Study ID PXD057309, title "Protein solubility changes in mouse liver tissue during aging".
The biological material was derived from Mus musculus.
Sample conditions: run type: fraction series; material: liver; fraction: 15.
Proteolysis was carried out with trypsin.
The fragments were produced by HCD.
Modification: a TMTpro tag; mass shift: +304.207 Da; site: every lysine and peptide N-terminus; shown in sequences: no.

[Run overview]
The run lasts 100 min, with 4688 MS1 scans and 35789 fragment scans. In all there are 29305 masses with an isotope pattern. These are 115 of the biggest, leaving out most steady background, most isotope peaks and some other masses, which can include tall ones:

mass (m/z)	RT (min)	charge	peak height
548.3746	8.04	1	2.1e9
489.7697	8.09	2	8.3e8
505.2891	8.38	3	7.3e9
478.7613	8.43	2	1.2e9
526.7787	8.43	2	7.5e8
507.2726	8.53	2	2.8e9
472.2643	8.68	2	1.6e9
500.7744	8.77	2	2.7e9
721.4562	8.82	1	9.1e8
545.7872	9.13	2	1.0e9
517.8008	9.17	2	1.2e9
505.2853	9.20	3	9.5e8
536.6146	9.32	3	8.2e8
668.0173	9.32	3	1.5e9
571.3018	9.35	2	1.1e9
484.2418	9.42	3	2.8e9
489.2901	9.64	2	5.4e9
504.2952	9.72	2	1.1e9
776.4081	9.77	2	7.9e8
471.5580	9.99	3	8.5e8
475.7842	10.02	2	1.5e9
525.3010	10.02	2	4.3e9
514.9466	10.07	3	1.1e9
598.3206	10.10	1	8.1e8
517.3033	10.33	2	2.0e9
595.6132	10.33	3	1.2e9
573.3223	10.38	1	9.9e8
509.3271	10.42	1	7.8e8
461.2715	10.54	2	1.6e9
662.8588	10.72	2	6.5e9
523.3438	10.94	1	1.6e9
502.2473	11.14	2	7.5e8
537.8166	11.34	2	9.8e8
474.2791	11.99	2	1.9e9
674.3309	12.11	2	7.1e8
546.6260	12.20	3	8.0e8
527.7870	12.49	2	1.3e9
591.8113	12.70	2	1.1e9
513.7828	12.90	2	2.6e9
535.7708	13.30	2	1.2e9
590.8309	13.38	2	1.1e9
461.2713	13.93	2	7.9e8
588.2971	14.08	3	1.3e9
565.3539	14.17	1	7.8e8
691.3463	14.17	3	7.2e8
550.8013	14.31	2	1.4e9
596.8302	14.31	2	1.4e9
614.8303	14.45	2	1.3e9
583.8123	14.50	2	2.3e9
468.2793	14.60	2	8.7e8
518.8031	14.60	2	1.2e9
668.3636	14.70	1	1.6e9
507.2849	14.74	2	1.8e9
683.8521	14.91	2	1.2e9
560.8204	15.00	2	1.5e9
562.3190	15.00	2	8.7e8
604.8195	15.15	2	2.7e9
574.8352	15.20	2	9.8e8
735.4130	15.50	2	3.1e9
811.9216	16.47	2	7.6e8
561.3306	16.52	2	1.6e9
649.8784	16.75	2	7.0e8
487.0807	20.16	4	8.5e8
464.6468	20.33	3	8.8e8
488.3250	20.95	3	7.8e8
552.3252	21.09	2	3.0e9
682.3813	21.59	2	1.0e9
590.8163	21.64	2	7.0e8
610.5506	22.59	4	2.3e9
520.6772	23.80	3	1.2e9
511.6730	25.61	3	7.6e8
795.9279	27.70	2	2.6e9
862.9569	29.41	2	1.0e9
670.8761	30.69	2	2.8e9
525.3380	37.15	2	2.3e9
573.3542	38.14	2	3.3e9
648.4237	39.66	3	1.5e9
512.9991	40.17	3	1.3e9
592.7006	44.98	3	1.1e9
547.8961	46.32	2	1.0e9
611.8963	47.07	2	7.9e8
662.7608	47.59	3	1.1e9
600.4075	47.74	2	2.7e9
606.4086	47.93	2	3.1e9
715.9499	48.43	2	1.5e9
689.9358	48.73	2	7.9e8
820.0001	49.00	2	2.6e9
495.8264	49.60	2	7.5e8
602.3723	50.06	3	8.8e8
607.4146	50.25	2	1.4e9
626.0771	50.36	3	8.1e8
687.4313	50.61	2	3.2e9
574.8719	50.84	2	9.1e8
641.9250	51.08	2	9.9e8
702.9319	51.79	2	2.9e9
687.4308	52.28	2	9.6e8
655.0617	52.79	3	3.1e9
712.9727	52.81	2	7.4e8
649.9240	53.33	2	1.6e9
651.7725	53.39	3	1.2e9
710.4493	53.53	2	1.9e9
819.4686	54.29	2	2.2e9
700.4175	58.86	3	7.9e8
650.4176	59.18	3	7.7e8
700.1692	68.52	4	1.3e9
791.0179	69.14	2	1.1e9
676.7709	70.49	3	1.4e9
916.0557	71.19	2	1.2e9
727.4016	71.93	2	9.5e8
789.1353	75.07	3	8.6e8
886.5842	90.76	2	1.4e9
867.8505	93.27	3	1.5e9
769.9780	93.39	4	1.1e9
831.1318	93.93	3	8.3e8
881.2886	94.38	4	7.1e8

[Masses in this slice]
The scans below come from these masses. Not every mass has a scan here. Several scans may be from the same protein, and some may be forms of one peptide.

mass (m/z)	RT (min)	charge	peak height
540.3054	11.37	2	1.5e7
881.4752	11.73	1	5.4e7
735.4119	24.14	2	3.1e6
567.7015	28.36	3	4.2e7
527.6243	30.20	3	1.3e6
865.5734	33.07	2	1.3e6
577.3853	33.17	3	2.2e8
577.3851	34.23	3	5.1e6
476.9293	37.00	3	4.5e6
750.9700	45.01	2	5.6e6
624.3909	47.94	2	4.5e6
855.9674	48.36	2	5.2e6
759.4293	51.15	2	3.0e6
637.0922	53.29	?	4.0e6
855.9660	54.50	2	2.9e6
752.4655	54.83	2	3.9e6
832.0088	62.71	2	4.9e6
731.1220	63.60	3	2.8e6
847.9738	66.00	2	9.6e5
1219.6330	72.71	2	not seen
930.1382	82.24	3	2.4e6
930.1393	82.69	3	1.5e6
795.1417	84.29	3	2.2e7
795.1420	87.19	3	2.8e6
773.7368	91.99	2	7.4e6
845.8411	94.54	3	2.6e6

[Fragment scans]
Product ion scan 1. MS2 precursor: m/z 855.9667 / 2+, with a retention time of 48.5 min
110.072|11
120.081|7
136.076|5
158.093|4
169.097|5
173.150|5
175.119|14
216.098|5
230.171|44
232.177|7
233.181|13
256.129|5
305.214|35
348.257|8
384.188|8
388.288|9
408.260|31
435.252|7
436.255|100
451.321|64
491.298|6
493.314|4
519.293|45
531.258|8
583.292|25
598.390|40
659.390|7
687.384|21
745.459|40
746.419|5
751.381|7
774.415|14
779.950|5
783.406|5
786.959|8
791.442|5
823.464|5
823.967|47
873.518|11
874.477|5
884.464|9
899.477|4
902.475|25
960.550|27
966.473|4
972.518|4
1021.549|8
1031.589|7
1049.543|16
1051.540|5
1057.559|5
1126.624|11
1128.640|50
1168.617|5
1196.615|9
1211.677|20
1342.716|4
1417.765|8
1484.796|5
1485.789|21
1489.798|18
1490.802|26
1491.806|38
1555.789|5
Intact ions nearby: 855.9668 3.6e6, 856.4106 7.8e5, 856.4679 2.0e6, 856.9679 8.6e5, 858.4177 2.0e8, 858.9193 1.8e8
Candidate peptides:
#1 MM(ox)PASQFFK	0.98
Source protein: Cytosolic 10-formyltetrahydrofolate dehydrogenase (Aldh1l1, Q8R0Y6)
Peak annotations:
451.321: y1
598.390: y2
745.459: y3
873.518: y4
960.550: y5
1031.589: y6
1128.640: y7
436.255: b1
583.292: b2
751.381: b4
966.473: b6
1211.677: y8-CH4SO
519.293: b2-CH4SO
687.384: b4-CH4SO
774.415: b5-CH4SO
902.475: b6-CH4SO
1049.543: b7-CH4SO
1196.615: b8-CH4SO
408.260: a1
823.967: precursor-CH4SO(2+)
256.129: internal-PAS
384.188: internal-PASQ
531.258: internal-PASQF
120.081: imm(F)
305.214: whole tag

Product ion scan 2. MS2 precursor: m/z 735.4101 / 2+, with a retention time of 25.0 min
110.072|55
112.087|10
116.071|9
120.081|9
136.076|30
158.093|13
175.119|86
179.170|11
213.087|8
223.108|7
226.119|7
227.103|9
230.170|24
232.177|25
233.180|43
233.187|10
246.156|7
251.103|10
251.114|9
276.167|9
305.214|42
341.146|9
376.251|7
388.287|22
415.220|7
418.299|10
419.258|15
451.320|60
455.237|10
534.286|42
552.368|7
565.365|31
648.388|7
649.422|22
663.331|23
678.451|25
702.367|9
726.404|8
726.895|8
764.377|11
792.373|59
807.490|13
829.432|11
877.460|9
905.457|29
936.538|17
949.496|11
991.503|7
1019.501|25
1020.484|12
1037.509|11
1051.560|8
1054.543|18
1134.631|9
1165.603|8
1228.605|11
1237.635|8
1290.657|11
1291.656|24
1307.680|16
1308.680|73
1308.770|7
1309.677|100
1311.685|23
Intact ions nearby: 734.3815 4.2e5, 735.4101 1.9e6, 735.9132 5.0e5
Candidate peptides:
#1 NDEELNK	0.99
Source protein: Histone H2A type 1-B (H2ac4, C0HKE1) (or a close relative)
Peak annotations:
451.320: y1
565.365: y2
678.451: y3
807.490: y4
936.538: y5
1051.560: y6
419.258: b1
534.286: b2
663.331: b3
792.373: b4
905.457: b5
1019.501: b6
764.377: a4
877.460: a5
991.503: a6
726.404: precursor-H2O(2+)
726.895: precursor-NH3(2+)
305.214: whole tag

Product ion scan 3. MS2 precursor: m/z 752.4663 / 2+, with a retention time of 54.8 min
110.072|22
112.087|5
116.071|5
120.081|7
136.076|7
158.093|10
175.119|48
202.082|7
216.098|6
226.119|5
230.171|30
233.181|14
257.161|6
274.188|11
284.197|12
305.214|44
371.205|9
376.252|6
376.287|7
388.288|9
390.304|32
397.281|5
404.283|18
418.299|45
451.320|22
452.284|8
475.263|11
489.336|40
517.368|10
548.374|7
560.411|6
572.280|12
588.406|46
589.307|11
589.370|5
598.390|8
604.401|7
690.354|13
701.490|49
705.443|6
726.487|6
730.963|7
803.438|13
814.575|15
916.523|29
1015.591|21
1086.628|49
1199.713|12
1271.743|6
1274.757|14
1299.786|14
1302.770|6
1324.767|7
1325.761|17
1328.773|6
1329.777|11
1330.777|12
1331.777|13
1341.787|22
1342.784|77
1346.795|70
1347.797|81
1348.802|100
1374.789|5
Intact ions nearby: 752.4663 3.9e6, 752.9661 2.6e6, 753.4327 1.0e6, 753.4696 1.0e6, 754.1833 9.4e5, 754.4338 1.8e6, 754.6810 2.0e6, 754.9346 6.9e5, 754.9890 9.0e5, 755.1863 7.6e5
Candidate peptides:
#1 LAVLITNSNVR	0.99
Source protein: Galactokinase (Galk1, Q9R0N0)
Peak annotations:
175.119: y1
274.188: y2
475.263: y4
589.307: y5
690.354: y6
803.438: y7
916.523: y8
1015.591: y9
1086.628: y10
418.299: b1
489.336: b2
588.406: b3
701.490: b4
814.575: b5
158.093: y1-NH3
257.161: y2-NH3
371.205: y3-NH3
572.280: y5-NH3
390.304: a1
560.411: a3
284.197: internal-AVL
397.281: internal-AVLI
112.087: imm(R-NH3)
305.214: whole tag

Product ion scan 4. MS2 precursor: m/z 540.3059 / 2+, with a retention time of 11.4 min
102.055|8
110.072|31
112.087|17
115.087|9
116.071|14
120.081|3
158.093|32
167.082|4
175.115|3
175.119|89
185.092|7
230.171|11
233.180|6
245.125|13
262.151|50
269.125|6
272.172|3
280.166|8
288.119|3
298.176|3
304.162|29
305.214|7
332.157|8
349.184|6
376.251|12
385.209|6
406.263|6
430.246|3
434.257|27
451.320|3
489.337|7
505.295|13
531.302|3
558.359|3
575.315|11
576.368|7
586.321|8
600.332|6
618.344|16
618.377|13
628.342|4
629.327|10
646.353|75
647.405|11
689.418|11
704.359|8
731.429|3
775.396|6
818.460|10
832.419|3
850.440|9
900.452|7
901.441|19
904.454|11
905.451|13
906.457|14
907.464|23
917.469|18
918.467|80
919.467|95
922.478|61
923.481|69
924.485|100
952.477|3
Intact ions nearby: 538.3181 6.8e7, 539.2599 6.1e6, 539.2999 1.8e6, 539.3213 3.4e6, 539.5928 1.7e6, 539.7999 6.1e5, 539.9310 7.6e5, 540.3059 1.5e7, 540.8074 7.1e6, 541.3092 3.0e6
Candidate peptides:
#1 EPSISSR	0.90
Source protein: T-cell activation inhibitor, mitochondrial (TCAIM, Q66JZ4)
Peak annotations:
175.119: y1
262.151: y2
349.184: y3
646.353: y6
434.257: b1
618.344: b3
731.429: b4
818.460: b5
158.093: y1-NH3
245.125: y2-NH3
332.157: y3-NH3
628.342: y6-H2O
629.327: y6-NH3
600.332: b3-H2O
406.263: a1
280.166: internal-PSI-H2O
298.176: internal-PSI
385.209: internal-PSIS
102.055: imm(E)
112.087: imm(R-NH3)
305.214: whole tag

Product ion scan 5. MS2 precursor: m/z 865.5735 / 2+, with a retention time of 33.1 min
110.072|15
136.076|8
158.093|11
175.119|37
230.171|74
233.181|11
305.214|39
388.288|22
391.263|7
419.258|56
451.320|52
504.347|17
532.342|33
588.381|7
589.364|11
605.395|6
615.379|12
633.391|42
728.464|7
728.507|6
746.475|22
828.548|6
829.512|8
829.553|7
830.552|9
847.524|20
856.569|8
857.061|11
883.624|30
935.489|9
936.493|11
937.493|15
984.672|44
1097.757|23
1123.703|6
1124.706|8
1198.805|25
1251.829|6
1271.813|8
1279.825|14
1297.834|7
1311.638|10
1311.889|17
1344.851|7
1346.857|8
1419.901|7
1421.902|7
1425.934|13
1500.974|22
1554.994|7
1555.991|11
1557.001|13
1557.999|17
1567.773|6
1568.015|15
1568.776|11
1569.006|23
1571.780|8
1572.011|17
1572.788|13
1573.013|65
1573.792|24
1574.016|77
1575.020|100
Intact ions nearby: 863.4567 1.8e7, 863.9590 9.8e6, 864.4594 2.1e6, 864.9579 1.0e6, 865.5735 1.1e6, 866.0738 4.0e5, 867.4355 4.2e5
Candidate peptides:
#1 NLTLTKK	0.99
Source protein: Cytosolic 10-formyltetrahydrofolate dehydrogenase (Aldh1l1, Q8R0Y6)
Peak annotations:
451.320: y1
883.624: y2
984.672: y3
1097.757: y4
1198.805: y5
1311.889: y6
419.258: b1
532.342: b2
633.391: b3
746.475: b4
847.524: b5
1279.825: b6
615.379: b3-H2O
728.464: b4-H2O
829.512: b5-H2O
391.263: a1
504.347: a2
605.395: a3
1251.829: a6
856.569: precursor-H2O(2+)
857.061: precursor-NH3(2+)
305.214: whole tag

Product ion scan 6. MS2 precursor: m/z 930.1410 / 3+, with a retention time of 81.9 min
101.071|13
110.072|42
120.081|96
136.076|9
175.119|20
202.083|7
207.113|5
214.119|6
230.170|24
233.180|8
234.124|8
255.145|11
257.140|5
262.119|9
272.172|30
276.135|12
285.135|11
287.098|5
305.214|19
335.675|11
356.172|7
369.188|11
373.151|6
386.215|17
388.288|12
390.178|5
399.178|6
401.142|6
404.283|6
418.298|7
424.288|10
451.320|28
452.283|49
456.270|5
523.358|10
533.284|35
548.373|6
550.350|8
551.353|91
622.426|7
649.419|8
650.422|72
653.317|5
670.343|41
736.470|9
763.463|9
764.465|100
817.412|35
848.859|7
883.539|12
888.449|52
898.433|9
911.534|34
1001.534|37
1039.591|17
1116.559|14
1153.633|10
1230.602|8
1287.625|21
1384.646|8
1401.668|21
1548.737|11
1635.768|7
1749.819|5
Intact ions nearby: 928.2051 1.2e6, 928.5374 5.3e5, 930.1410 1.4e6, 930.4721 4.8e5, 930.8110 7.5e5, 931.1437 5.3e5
Candidate peptides:
#1 FVVNFQNSFNGNDIAFHFNPR	0.99
Source protein: Galectin-9 (Lgals9, O08573)
Peak annotations:
175.119: y1
272.172: y2
386.215: y3
533.284: y4
670.343: y5
335.675: y5(2+)
817.412: y6
888.449: y7
1001.534: y8
1116.559: y9
1230.602: y10
1287.625: y11
1401.668: y12
1548.737: y13
1635.768: y14
1749.819: y15
452.283: b1
551.353: b2
650.422: b3
764.465: b4
911.534: b5
1039.591: b6
1153.633: b7
255.145: y2-NH3
369.188: y3-NH3
653.317: y5-NH3
1384.646: y12-NH3
424.288: a1
523.358: a2
622.426: a3
736.470: a4
883.539: a5
202.083: internal-NS
214.119: internal-VN
234.124: internal-NF-CO
257.140: internal-FH-CO
262.119: internal-NF
276.135: internal-FQ
285.135: internal-FH
287.098: internal-GND
356.172: internal-AFH
390.178: internal-NFQ
399.178: internal-HFN
401.142: internal-NGND
101.071: imm(Q)
110.072: imm(H)
120.081: imm(F)
305.214: whole tag

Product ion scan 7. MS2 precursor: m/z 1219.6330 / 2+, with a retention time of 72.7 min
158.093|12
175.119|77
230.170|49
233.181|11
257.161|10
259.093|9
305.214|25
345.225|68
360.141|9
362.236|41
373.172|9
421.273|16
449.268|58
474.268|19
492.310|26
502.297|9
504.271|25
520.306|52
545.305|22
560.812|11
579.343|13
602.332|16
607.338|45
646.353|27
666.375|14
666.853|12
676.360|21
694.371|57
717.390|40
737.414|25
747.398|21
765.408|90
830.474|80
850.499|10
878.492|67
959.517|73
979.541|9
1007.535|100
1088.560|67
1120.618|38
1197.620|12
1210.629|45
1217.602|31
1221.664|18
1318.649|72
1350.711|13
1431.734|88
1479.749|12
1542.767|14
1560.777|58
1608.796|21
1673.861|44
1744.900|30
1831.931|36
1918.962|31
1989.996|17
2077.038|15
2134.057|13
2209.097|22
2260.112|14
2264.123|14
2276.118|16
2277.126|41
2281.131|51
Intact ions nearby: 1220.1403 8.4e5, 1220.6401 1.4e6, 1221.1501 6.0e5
Candidate peptides:
#1 GSASSALELTEEELATAEAVR	0.99
Source protein: Cytosolic 10-formyltetrahydrofolate dehydrogenase (Aldh1l1, Q8R0Y6)
Peak annotations:
175.119: y1
345.225: y3
474.268: y4
545.305: y5
646.353: y6
717.390: y7
830.474: y8
959.517: y9
1088.560: y10
1217.602: y11
1318.649: y12
1431.734: y13
1560.777: y14
1673.861: y15
1744.900: y16
1831.931: y17
1918.962: y18
1989.996: y19
2077.038: y20
362.236: b1
449.268: b2
520.306: b3
607.338: b4
694.371: b5
765.408: b6
878.492: b7
1007.535: b8
1120.618: b9
1221.664: b10
1350.711: b11
1479.749: b12
1608.796: b13
158.093: y1-NH3
257.161: y2-NH3
1542.767: y14-H2O
502.297: b3-H2O
676.360: b5-H2O
747.398: b6-H2O
421.273: a2
492.310: a3
579.343: a4
666.375: a5
737.414: a6
850.499: a7
979.541: a8
1210.629: precursor-H2O(2+)
259.093: internal-EE
360.141: internal-TEE
373.172: internal-ATAE
305.214: whole tag

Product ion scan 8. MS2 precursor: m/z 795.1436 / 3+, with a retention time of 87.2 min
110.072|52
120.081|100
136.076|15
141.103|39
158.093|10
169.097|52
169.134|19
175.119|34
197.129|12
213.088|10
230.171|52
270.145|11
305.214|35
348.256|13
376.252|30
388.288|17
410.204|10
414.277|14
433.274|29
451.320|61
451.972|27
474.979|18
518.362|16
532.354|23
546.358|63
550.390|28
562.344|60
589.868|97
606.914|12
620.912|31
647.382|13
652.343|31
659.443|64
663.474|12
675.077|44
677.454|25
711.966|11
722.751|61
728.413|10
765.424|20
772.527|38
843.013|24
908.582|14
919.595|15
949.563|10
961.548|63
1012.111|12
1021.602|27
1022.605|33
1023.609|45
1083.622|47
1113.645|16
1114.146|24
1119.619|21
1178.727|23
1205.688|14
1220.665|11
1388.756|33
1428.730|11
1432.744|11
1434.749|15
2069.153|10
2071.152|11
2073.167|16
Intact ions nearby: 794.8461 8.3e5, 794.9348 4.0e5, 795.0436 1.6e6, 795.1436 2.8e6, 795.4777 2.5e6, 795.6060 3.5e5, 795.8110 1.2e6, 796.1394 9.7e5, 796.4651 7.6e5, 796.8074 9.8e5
Candidate peptides:
#1 AGLILFGNDDRMLLVK	0.99
Source protein: Cytosolic 10-formyltetrahydrofolate dehydrogenase (Aldh1l1, Q8R0Y6)
Peak annotations:
451.320: y1
550.390: y2
663.474: y3
532.354: y6(2+)
1178.727: y7
589.868: y7(2+)
647.382: y8(2+)
376.252: b1
433.274: b2
546.358: b3
659.443: b4
772.527: b5
919.595: b6
1205.688: b9
348.256: a1
518.362: a3
120.081: imm(F)
305.214: whole tag

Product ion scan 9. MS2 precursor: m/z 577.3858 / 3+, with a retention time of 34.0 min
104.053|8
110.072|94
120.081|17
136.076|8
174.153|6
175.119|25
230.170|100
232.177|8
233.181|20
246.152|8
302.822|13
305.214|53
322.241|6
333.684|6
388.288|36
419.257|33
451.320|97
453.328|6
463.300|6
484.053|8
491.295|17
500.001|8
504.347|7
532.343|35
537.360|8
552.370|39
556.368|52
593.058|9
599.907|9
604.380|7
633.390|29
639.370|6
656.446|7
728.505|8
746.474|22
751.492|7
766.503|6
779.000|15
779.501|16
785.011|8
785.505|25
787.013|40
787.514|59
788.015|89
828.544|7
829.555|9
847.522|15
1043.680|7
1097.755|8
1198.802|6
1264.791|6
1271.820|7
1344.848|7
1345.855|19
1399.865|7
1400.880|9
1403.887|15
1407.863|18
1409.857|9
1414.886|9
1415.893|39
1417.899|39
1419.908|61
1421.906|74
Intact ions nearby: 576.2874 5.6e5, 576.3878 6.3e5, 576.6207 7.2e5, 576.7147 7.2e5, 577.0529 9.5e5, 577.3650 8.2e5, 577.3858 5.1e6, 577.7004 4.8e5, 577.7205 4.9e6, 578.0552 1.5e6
The same neutral mass as scan 5, at another charge. Shared peaks include scan 5's b1, b2, b3, b4, b5, y1, y4 and y5.
Candidate peptides:
#1 NLTLTKK	0.99
Source protein: Cytosolic 10-formyltetrahydrofolate dehydrogenase (Aldh1l1, Q8R0Y6)
Peak annotations:
451.320: y1
1097.755: y4
1198.802: y5
599.907: y5(2+)
656.446: y6(2+)
419.257: b1
532.343: b2
633.390: b3
746.474: b4
847.522: b5
504.347: a2
305.214: whole tag

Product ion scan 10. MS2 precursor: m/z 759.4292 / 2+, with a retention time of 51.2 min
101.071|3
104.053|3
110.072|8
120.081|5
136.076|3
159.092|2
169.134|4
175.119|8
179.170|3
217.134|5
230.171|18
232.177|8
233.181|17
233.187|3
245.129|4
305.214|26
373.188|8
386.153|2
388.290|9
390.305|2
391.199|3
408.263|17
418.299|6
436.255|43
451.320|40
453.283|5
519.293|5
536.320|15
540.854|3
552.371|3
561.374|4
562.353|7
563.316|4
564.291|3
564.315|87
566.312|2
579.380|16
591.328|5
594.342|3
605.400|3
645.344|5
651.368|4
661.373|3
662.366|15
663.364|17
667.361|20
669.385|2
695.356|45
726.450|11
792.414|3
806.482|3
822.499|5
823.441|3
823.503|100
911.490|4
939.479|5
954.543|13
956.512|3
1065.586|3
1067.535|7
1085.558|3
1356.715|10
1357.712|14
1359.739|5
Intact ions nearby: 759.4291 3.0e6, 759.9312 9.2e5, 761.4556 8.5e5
Candidate peptides:
#1 MQMPFQK	0.99
Source protein: Galectin-9 (Lgals9, O08573)
Peak annotations:
451.320: y1
579.380: y2
726.450: y3
823.503: y4
954.543: y5
436.255: b1
564.315: b2
695.356: b3
792.414: b4
939.479: b5
1067.535: b6
562.353: y2-NH3
806.482: y4-NH3
408.263: a1
536.320: a2
667.361: a3
217.134: internal-PF-CO
245.129: internal-PF
373.188: internal-PFQ
101.071: imm(Q)
104.053: imm(M)
120.081: imm(F)
305.214: whole tag

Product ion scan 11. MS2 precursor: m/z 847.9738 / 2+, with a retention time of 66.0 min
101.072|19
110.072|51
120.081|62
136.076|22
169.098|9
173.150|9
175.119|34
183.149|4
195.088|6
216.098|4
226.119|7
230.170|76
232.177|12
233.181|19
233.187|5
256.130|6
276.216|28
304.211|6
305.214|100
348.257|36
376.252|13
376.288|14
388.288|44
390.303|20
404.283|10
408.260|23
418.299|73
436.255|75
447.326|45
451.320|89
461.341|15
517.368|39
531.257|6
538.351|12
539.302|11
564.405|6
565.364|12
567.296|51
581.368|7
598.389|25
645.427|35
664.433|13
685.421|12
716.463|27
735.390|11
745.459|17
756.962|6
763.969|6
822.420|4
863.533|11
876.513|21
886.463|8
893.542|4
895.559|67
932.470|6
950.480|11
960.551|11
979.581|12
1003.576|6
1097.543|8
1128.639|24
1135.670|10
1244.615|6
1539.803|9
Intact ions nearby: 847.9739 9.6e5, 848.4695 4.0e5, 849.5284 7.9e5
Against scan 1, the neutral mass is about 15.99 Da lighter. The peaks in common include scan 1's b1, y1, y2, y3, y5 and y7. Shifted by that mass: scan 1's b2 to 567.296, b4 to 735.390, b6 to 950.480.
Candidate peptides:
#1 MMPASQFFK	0.90
Source protein: Cytosolic 10-formyltetrahydrofolate dehydrogenase (Aldh1l1, Q8R0Y6)
Peak annotations:
451.320: y1
598.389: y2
745.459: y3
960.551: y5
1128.639: y7
436.255: b1
567.296: b2
735.390: b4
822.420: b5
950.480: b6
1097.543: b7
1244.615: b8
581.368: y2-NH3
932.470: b6-H2O
408.260: a1
539.302: a2
256.130: internal-PAS
531.257: internal-PASQF
101.072: imm(Q)
120.081: imm(F)
305.214: whole tag

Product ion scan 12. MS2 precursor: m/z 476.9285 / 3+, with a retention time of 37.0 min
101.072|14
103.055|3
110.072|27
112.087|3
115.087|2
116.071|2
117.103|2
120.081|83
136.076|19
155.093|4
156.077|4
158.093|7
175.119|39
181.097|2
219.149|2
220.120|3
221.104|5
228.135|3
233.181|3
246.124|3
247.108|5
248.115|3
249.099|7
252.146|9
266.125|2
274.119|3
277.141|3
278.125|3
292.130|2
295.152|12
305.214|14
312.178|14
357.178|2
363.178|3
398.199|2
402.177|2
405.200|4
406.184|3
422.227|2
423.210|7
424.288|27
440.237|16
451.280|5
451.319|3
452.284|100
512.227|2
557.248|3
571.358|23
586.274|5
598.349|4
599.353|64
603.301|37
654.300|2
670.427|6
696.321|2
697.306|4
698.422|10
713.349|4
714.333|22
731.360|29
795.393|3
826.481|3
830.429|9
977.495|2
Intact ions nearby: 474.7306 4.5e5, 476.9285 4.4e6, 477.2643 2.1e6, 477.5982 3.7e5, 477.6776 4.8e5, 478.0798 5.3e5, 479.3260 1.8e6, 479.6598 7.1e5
Candidate peptides:
#1 FFVQYQHR	0.99
Source protein: Galectin-9 (Lgals9, O08573)
Peak annotations:
175.119: y1
312.178: y2
440.237: y3
603.301: y4
731.360: y5
830.429: y6
977.495: y7
452.284: b1
599.353: b2
698.422: b3
826.481: b4
158.093: y1-NH3
295.152: y2-NH3
422.227: y3-H2O
423.210: y3-NH3
586.274: y4-NH3
714.333: y5-NH3
424.288: a1
571.358: a2
670.427: a3
228.135: internal-VQ
266.125: internal-QH
292.130: internal-QY
557.248: internal-QYQH
101.072: imm(Q)
110.072: imm(H)
112.087: imm(R-NH3)
120.081: imm(F)
136.076: imm(Y)
305.214: whole tag

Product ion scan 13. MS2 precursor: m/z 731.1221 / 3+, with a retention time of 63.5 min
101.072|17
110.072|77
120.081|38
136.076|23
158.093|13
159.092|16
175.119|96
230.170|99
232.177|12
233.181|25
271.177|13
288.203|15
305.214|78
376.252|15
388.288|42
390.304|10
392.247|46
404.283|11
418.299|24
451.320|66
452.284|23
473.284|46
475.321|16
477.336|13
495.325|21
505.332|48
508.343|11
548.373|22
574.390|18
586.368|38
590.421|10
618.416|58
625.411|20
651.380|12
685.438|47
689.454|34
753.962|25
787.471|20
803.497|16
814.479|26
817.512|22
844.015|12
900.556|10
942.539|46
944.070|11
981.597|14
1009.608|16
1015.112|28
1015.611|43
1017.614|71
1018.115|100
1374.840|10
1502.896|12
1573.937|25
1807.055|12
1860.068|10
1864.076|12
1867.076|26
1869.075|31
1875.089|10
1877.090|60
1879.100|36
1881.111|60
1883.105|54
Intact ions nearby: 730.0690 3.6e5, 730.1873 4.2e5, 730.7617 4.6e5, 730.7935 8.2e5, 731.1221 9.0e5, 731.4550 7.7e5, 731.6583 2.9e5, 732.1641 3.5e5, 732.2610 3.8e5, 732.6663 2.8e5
Candidate peptides:
#1 SLLAQKQEVLGQLR	0.99
Source protein: E3 ubiquitin-protein ligase TRIM56 (Trim56, Q80VI1)
Peak annotations:
175.119: y1
288.203: y2
473.284: y4
586.368: y5
685.438: y6
814.479: y7
942.539: y8
1374.840: y9
1502.896: y10
1573.937: y11
787.471: y11(2+)
844.015: y12(2+)
900.556: y13(2+)
392.247: b1
505.332: b2
618.416: b3
689.454: b4
817.512: b5
625.411: b6(2+)
753.962: b8(2+)
803.497: b9(2+)
158.093: y1-NH3
271.177: y2-NH3
944.070: b12-NH3(2+)
477.336: a2
590.421: a3
101.072: imm(Q)
305.214: whole tag

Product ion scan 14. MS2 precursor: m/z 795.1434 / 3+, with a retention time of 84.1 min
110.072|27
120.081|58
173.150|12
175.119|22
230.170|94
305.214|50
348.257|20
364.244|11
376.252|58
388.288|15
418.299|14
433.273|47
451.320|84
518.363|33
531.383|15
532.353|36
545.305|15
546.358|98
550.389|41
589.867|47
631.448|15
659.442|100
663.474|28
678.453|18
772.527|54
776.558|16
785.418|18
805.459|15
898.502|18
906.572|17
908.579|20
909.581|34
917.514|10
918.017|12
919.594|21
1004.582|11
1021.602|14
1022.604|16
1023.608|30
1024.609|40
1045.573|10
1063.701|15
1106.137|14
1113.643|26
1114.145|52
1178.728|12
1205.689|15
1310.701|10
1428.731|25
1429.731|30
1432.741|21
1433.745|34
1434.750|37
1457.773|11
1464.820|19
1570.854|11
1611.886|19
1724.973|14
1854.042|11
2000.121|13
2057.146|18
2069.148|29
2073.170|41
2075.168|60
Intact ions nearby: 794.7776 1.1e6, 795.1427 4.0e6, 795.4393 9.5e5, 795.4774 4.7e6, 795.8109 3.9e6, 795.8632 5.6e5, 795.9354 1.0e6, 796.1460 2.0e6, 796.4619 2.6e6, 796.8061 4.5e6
The same precursor as scan 8, but 3 min earlier. The peaks in common include that scan's b6, b9, y1, y2, y3, y6(2+), y7 and y7(2+).
Candidate peptides:
#1 AGLILFGNDDRMLLVK	0.99
Source protein: Cytosolic 10-formyltetrahydrofolate dehydrogenase (Aldh1l1, Q8R0Y6)
Peak annotations:
451.320: y1
550.389: y2
663.474: y3
776.558: y4
1063.701: y6
532.353: y6(2+)
1178.728: y7
589.867: y7(2+)
1464.820: y10
1611.886: y11
1724.973: y12
1004.582: y15(2+)
376.252: b1
433.273: b2
546.358: b3
659.442: b4
772.527: b5
919.594: b6
1205.689: b9
917.514: b14(2+)
348.257: a1
518.363: a3
631.448: a4
120.081: imm(F)
305.214: whole tag
918.017: b14(2+) iso1

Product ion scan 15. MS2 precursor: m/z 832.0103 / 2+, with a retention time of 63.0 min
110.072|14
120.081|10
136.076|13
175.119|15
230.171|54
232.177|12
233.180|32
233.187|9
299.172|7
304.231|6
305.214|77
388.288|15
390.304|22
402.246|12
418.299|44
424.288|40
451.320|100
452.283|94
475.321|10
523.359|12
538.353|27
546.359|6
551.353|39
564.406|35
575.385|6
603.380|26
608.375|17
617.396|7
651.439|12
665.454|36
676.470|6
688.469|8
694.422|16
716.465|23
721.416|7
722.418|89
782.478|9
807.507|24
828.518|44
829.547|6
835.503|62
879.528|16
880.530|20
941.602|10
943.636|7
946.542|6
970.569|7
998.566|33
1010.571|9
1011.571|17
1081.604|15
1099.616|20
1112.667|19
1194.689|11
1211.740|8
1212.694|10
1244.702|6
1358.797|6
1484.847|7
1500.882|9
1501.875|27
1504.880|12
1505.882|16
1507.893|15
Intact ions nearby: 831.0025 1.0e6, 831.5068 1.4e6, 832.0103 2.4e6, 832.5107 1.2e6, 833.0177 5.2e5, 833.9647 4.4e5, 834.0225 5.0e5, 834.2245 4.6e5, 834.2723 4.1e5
Candidate peptides:
#1 FVGNIYTLK	0.99
Source protein: Protein Wiz (Wiz, O88286)
Peak annotations:
451.320: y1
564.406: y2
665.454: y3
828.518: y4
941.602: y5
1112.667: y7
1211.740: y8
452.283: b1
551.353: b2
608.375: b3
722.418: b4
835.503: b5
998.566: b6
1099.616: b7
1212.694: b8
1081.604: b7-H2O
1194.689: b8-H2O
424.288: a1
523.359: a2
694.422: a4
807.507: a5
970.569: a6
120.081: imm(F)
136.076: imm(Y)
305.214: whole tag
Likely interfering peptide: IGQLYMISK, charge 2, m/z 831.00; its peaks: b2 475.321, y2 538.353, b3 603.380, y3 651.439, b4 716.465, y4 782.478, b5 879.528, b6 1010.571

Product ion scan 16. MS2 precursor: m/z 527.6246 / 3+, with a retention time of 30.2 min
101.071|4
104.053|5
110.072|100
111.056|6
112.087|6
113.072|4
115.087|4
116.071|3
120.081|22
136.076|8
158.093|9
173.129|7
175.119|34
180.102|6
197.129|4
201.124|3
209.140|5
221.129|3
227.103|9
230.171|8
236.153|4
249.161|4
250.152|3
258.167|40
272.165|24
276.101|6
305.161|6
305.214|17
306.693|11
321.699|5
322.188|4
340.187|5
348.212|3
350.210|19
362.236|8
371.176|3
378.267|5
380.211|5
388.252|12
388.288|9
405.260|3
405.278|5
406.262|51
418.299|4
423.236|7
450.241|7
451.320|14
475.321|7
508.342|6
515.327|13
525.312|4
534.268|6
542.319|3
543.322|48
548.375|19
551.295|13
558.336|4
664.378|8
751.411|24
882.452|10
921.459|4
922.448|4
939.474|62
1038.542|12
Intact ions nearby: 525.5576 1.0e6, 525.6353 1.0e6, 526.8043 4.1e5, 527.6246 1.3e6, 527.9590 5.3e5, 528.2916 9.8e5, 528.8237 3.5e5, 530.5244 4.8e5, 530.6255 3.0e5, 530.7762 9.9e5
Candidate peptides:
#1 THVGMSIQTFR	0.99
Source protein: Cytosolic 10-formyltetrahydrofolate dehydrogenase (Aldh1l1, Q8R0Y6)
Peak annotations:
175.119: y1
322.188: y2
423.236: y3
551.295: y4
664.378: y5
751.411: y6
882.452: y7
939.474: y8
1038.542: y9
406.262: b1
543.322: b2
272.165: b2(2+)
321.699: b3(2+)
350.210: b4(2+)
158.093: y1-NH3
305.161: y2-NH3
534.268: y4-NH3
921.459: y8-H2O
922.448: y8-NH3
525.312: b2-H2O
450.241: b6-H2O(2+)
378.267: a1
515.327: a2
173.129: internal-SI-CO
201.124: internal-SI
276.101: internal-GMS
101.071: imm(Q)
104.053: imm(M)
110.072: imm(H)
112.087: imm(R-NH3)
120.081: imm(F)
305.214: whole tag

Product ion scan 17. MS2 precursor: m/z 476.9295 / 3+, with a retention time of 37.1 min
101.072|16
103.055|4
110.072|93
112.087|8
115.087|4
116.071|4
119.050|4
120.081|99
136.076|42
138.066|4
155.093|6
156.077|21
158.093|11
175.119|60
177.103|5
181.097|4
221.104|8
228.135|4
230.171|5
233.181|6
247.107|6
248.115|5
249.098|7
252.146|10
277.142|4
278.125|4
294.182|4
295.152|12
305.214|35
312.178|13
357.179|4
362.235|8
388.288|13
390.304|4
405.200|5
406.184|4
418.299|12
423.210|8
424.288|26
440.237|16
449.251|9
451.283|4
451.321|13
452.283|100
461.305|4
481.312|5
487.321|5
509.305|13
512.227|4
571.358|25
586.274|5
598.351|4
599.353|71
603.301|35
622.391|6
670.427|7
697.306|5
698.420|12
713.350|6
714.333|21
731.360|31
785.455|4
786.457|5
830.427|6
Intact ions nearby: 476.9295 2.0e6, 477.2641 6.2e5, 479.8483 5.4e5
Same precursor as scan 12 and at about the same time. Shared peaks include that scan's b2, b3, y1, y2, y3, y4, y5 and y6.
Candidate peptides:
#1 FFVQYQHR	0.99
Source protein: Galectin-9 (Lgals9, O08573)
Peak annotations:
175.119: y1
312.178: y2
440.237: y3
603.301: y4
731.360: y5
830.427: y6
452.283: b1
599.353: b2
698.420: b3
158.093: y1-NH3
295.152: y2-NH3
423.210: y3-NH3
586.274: y4-NH3
714.333: y5-NH3
424.288: a1
571.358: a2
670.427: a3
228.135: internal-VQ
101.072: imm(Q)
110.072: imm(H)
112.087: imm(R-NH3)
120.081: imm(F)
136.076: imm(Y)
305.214: whole tag

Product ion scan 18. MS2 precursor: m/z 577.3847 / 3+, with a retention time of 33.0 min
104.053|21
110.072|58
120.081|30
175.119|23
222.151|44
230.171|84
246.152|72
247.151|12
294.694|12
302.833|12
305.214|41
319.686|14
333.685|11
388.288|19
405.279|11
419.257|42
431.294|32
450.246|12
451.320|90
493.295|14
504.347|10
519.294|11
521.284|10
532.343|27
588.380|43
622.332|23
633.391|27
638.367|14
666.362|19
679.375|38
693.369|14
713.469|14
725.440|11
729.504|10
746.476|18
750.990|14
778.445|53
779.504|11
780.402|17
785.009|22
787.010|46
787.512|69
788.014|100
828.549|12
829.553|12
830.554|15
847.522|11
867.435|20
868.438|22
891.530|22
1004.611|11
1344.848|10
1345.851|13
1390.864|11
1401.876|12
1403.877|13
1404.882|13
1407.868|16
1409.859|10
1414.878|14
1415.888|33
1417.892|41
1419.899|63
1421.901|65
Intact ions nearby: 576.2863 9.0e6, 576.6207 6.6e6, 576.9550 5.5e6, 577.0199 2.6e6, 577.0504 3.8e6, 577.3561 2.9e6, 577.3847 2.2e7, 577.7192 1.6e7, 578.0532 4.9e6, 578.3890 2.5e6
The same neutral mass as scan 5, in a different charge state and at about the same time. The peaks in common include that scan's b1, b2, b3, b4, b5 and y1.
Candidate peptides:
#1 NLTLTKK	0.90
Source protein: Cytosolic 10-formyltetrahydrofolate dehydrogenase (Aldh1l1, Q8R0Y6)
Peak annotations:
451.320: y1
419.257: b1
532.343: b2
633.391: b3
746.476: b4
847.522: b5
504.347: a2
305.214: whole tag

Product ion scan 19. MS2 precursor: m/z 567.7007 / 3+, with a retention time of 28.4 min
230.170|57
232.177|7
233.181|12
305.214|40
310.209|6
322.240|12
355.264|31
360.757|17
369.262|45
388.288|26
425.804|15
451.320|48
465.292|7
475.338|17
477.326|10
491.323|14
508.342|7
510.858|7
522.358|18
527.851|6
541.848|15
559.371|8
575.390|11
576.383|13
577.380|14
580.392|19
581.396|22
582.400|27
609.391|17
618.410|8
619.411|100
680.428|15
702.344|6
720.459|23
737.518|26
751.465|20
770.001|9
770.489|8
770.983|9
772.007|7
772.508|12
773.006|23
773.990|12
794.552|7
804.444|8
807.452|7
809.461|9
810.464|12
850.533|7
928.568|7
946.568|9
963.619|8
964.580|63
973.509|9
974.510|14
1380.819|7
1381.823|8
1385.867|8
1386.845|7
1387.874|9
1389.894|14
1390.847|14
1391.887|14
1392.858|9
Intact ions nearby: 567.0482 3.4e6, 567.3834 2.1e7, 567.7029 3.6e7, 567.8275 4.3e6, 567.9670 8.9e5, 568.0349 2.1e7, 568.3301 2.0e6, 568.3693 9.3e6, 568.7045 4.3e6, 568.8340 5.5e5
Candidate peptides:
#1 KPFTPAK	0.99
Source protein: Phenylalanine--tRNA ligase alpha subunit (Farsa, Q8C0C7)
Peak annotations:
451.320: y1
522.358: y2
619.411: y3
310.209: y3(2+)
720.459: y4
964.580: y6
737.518: b1
369.262: b1(2+)
491.323: b3(2+)
541.848: b4(2+)
946.568: y6-H2O
305.214: whole tag
Likely interfering peptide: KLVAATGK, charge 3, m/z 567.38; its peaks: y2 508.342, y3 609.391, y4 680.428, y5 751.465, y6 850.533, y7 963.619

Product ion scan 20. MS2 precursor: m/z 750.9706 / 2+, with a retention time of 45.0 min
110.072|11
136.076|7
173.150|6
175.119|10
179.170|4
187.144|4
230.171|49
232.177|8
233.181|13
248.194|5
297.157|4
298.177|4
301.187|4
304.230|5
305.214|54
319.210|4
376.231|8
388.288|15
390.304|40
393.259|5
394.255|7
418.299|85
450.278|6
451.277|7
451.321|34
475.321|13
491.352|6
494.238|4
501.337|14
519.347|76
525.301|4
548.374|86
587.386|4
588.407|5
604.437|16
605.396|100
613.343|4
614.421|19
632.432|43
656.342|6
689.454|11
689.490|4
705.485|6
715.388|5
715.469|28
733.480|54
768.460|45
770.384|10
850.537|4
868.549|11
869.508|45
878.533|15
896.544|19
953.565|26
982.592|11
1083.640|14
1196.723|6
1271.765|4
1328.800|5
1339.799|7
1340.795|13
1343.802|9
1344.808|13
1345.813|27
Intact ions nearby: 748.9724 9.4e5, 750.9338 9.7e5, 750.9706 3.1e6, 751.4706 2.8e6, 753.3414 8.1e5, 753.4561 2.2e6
Candidate peptides:
#1 LTITYGPK	0.99
Source protein: Fatty acid-binding protein, liver (Fabp1, P12710)
Peak annotations:
451.321: y1
548.374: y2
605.396: y3
768.460: y4
869.508: y5
982.592: y6
1083.640: y7
418.299: b1
519.347: b2
632.432: b3
733.480: b4
896.544: b5
953.565: b6
587.386: y3-H2O
501.337: b2-H2O
614.421: b3-H2O
715.469: b4-H2O
878.533: b5-H2O
390.304: a1
491.352: a2
604.437: a3
705.485: a4
868.549: a5
136.076: imm(Y)
305.214: whole tag

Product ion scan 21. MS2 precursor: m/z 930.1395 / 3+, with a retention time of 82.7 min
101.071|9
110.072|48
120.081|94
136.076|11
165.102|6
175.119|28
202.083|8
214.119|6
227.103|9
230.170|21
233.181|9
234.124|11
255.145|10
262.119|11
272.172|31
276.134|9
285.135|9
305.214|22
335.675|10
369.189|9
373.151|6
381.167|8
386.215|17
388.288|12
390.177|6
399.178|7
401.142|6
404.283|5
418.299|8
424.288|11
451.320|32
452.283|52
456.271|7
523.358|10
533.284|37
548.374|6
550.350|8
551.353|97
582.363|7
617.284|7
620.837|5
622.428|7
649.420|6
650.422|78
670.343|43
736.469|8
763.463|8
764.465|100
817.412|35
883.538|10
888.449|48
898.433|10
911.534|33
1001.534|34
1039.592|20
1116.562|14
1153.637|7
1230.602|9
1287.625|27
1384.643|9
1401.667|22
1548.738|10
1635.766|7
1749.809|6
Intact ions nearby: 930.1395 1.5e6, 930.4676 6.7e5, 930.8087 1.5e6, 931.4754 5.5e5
Same precursor as scan 6. Shared peaks include that scan's y8, y9, y10, y11, y12, y13, y14 and y15.
Candidate peptides:
#1 FVVNFQNSFNGNDIAFHFNPR	0.99
Source protein: Galectin-9 (Lgals9, O08573)
Peak annotations:
175.119: y1
272.172: y2
386.215: y3
533.284: y4
670.343: y5
335.675: y5(2+)
817.412: y6
888.449: y7
1001.534: y8
1116.562: y9
1230.602: y10
1287.625: y11
1401.667: y12
1548.738: y13
1635.766: y14
1749.809: y15
452.283: b1
551.353: b2
650.422: b3
764.465: b4
911.534: b5
1039.592: b6
1153.637: b7
255.145: y2-NH3
369.189: y3-NH3
1384.643: y12-NH3
424.288: a1
523.358: a2
622.428: a3
736.469: a4
883.538: a5
202.083: internal-NS
214.119: internal-VN
234.124: internal-NF-CO
262.119: internal-NF
276.134: internal-FQ
285.135: internal-FH
390.177: internal-NFQ
399.178: internal-HFN
401.142: internal-NGND
101.071: imm(Q)
110.072: imm(H)
120.081: imm(F)
305.214: whole tag

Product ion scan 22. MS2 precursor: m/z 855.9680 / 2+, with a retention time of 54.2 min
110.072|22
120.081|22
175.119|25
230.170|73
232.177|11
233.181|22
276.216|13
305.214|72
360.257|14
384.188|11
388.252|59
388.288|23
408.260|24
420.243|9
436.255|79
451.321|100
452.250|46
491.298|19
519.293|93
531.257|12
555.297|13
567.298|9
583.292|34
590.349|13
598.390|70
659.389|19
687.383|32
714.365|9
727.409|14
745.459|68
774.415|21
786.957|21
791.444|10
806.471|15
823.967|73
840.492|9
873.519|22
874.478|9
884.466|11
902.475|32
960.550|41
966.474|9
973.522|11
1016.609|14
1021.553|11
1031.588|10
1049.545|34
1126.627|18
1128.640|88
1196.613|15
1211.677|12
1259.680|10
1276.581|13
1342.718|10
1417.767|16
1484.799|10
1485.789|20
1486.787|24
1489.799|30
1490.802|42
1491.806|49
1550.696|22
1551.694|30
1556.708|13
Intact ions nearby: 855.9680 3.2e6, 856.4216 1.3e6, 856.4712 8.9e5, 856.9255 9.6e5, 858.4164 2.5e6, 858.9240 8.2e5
The same precursor as scan 1, but 6 min later. A modification may sit on another residue here, which would move the fragments between the two sites. Recurring here: that scan's b6, y1, y2, y3, y4, y5, y6 and y7.
Candidate peptides:
#1 M(ox)MPASQFFK	0.98
Source protein: Cytosolic 10-formyltetrahydrofolate dehydrogenase (Aldh1l1, Q8R0Y6)
Peak annotations:
451.321: y1
598.390: y2
745.459: y3
873.519: y4
960.550: y5
1031.588: y6
1128.640: y7
1259.680: y8
452.250: b1
583.292: b2
966.474: b6
519.293: b2-CH4SO
687.383: b4-CH4SO
774.415: b5-CH4SO
902.475: b6-CH4SO
1049.545: b7-CH4SO
1196.613: b8-CH4SO
555.297: a2
823.967: precursor-CH4SO(2+)
384.188: internal-PASQ
531.257: internal-PASQF
120.081: imm(F)
305.214: whole tag

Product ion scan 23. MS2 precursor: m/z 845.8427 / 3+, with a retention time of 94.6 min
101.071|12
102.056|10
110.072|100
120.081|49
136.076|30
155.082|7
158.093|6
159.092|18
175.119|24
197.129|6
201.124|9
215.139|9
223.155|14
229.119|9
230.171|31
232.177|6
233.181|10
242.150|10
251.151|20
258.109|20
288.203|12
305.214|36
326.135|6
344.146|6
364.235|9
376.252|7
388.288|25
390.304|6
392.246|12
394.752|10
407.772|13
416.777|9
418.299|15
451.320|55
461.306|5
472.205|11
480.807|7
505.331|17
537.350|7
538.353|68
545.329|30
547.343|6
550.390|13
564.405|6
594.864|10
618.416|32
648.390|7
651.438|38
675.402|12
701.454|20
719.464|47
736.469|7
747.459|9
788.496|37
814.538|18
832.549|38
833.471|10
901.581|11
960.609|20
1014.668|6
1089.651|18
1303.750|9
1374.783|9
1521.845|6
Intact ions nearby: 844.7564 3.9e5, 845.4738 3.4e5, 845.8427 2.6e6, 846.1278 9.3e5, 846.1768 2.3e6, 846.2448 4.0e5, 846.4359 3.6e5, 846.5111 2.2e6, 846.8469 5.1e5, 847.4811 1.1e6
Candidate peptides:
#1 SLLTIQEVDAFLLHLSK	0.99
Source protein: DNA ligase 3 (Lig3, P97386)
Peak annotations:
451.320: y1
538.353: y2
651.438: y3
788.496: y4
394.752: y4(2+)
901.581: y5
1014.668: y6
392.246: b1
505.331: b2
618.416: b3
719.464: b4
832.549: b5
960.609: b6
1089.651: b7
1303.750: b9
1374.783: b10
1521.845: b11
701.454: b4-H2O
814.538: b5-H2O
197.129: internal-LT-H2O
201.124: internal-LS
215.139: internal-LT
223.155: internal-LH-CO
229.119: internal-EV
242.150: internal-IQ
251.151: internal-LH
258.109: internal-QE
326.135: internal-EVD-H2O
344.146: internal-EVD
364.235: internal-LLH
472.205: internal-QEVD
101.071: imm(Q)
102.056: imm(E)
110.072: imm(H)
120.081: imm(F)
305.214: whole tag

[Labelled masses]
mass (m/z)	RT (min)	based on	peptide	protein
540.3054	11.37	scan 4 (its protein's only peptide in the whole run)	EPSISSR	TCAIM (rests on one peptide)
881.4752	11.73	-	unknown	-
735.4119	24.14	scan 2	NDEELNK	H2ac4 (or a close relative)
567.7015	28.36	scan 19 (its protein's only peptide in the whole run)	KPFTPAK	Farsa (rests on one peptide)
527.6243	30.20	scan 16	THVGMSIQTFR	Aldh1l1
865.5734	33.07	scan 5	NLTLTKK	Aldh1l1
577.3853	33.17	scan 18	NLTLTKK	Aldh1l1
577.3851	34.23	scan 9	NLTLTKK	Aldh1l1
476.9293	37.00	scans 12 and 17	FFVQYQHR	Lgals9
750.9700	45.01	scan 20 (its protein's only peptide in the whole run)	LTITYGPK	Fabp1 (rests on one peptide)
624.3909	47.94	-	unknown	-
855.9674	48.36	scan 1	MM(ox)PASQFFK	Aldh1l1
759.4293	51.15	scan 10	MQMPFQK	Lgals9
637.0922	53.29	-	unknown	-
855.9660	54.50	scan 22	M(ox)MPASQFFK	Aldh1l1
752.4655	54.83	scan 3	LAVLITNSNVR	Galk1
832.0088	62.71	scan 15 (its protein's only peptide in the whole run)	FVGNIYTLK	Wiz (rests on one peptide)
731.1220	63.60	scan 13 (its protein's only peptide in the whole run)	SLLAQKQEVLGQLR	Trim56 (rests on one peptide)
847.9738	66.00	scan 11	MMPASQFFK	Aldh1l1
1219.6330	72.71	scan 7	GSASSALELTEEELATAEAVR	Aldh1l1
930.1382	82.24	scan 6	FVVNFQNSFNGNDIAFHFNPR	Lgals9
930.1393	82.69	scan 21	FVVNFQNSFNGNDIAFHFNPR	Lgals9
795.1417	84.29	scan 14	AGLILFGNDDRMLLVK	Aldh1l1
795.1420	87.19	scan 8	AGLILFGNDDRMLLVK	Aldh1l1
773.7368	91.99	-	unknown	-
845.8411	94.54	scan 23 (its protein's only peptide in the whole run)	SLLTIQEVDAFLLHLSK	Lig3 (rests on one peptide)

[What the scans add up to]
- Scans 1, 5, 7, 8, 9, 11, 14, 16, 18 and 22: 5 peptides of Cytosolic 10-formyltetrahydrofolate dehydrogenase (Aldh1l1, Q8R0Y6). These scans cover residues 275-290, 299-328, 521-531 and 555-561 of its 902 residues.
- Scans 6, 10, 12, 17 and 21: 3 peptides of Galectin-9 (Lgals9, O08573). These scans cover residues 44-64, 88-94 and 117-124 of its 353 residues.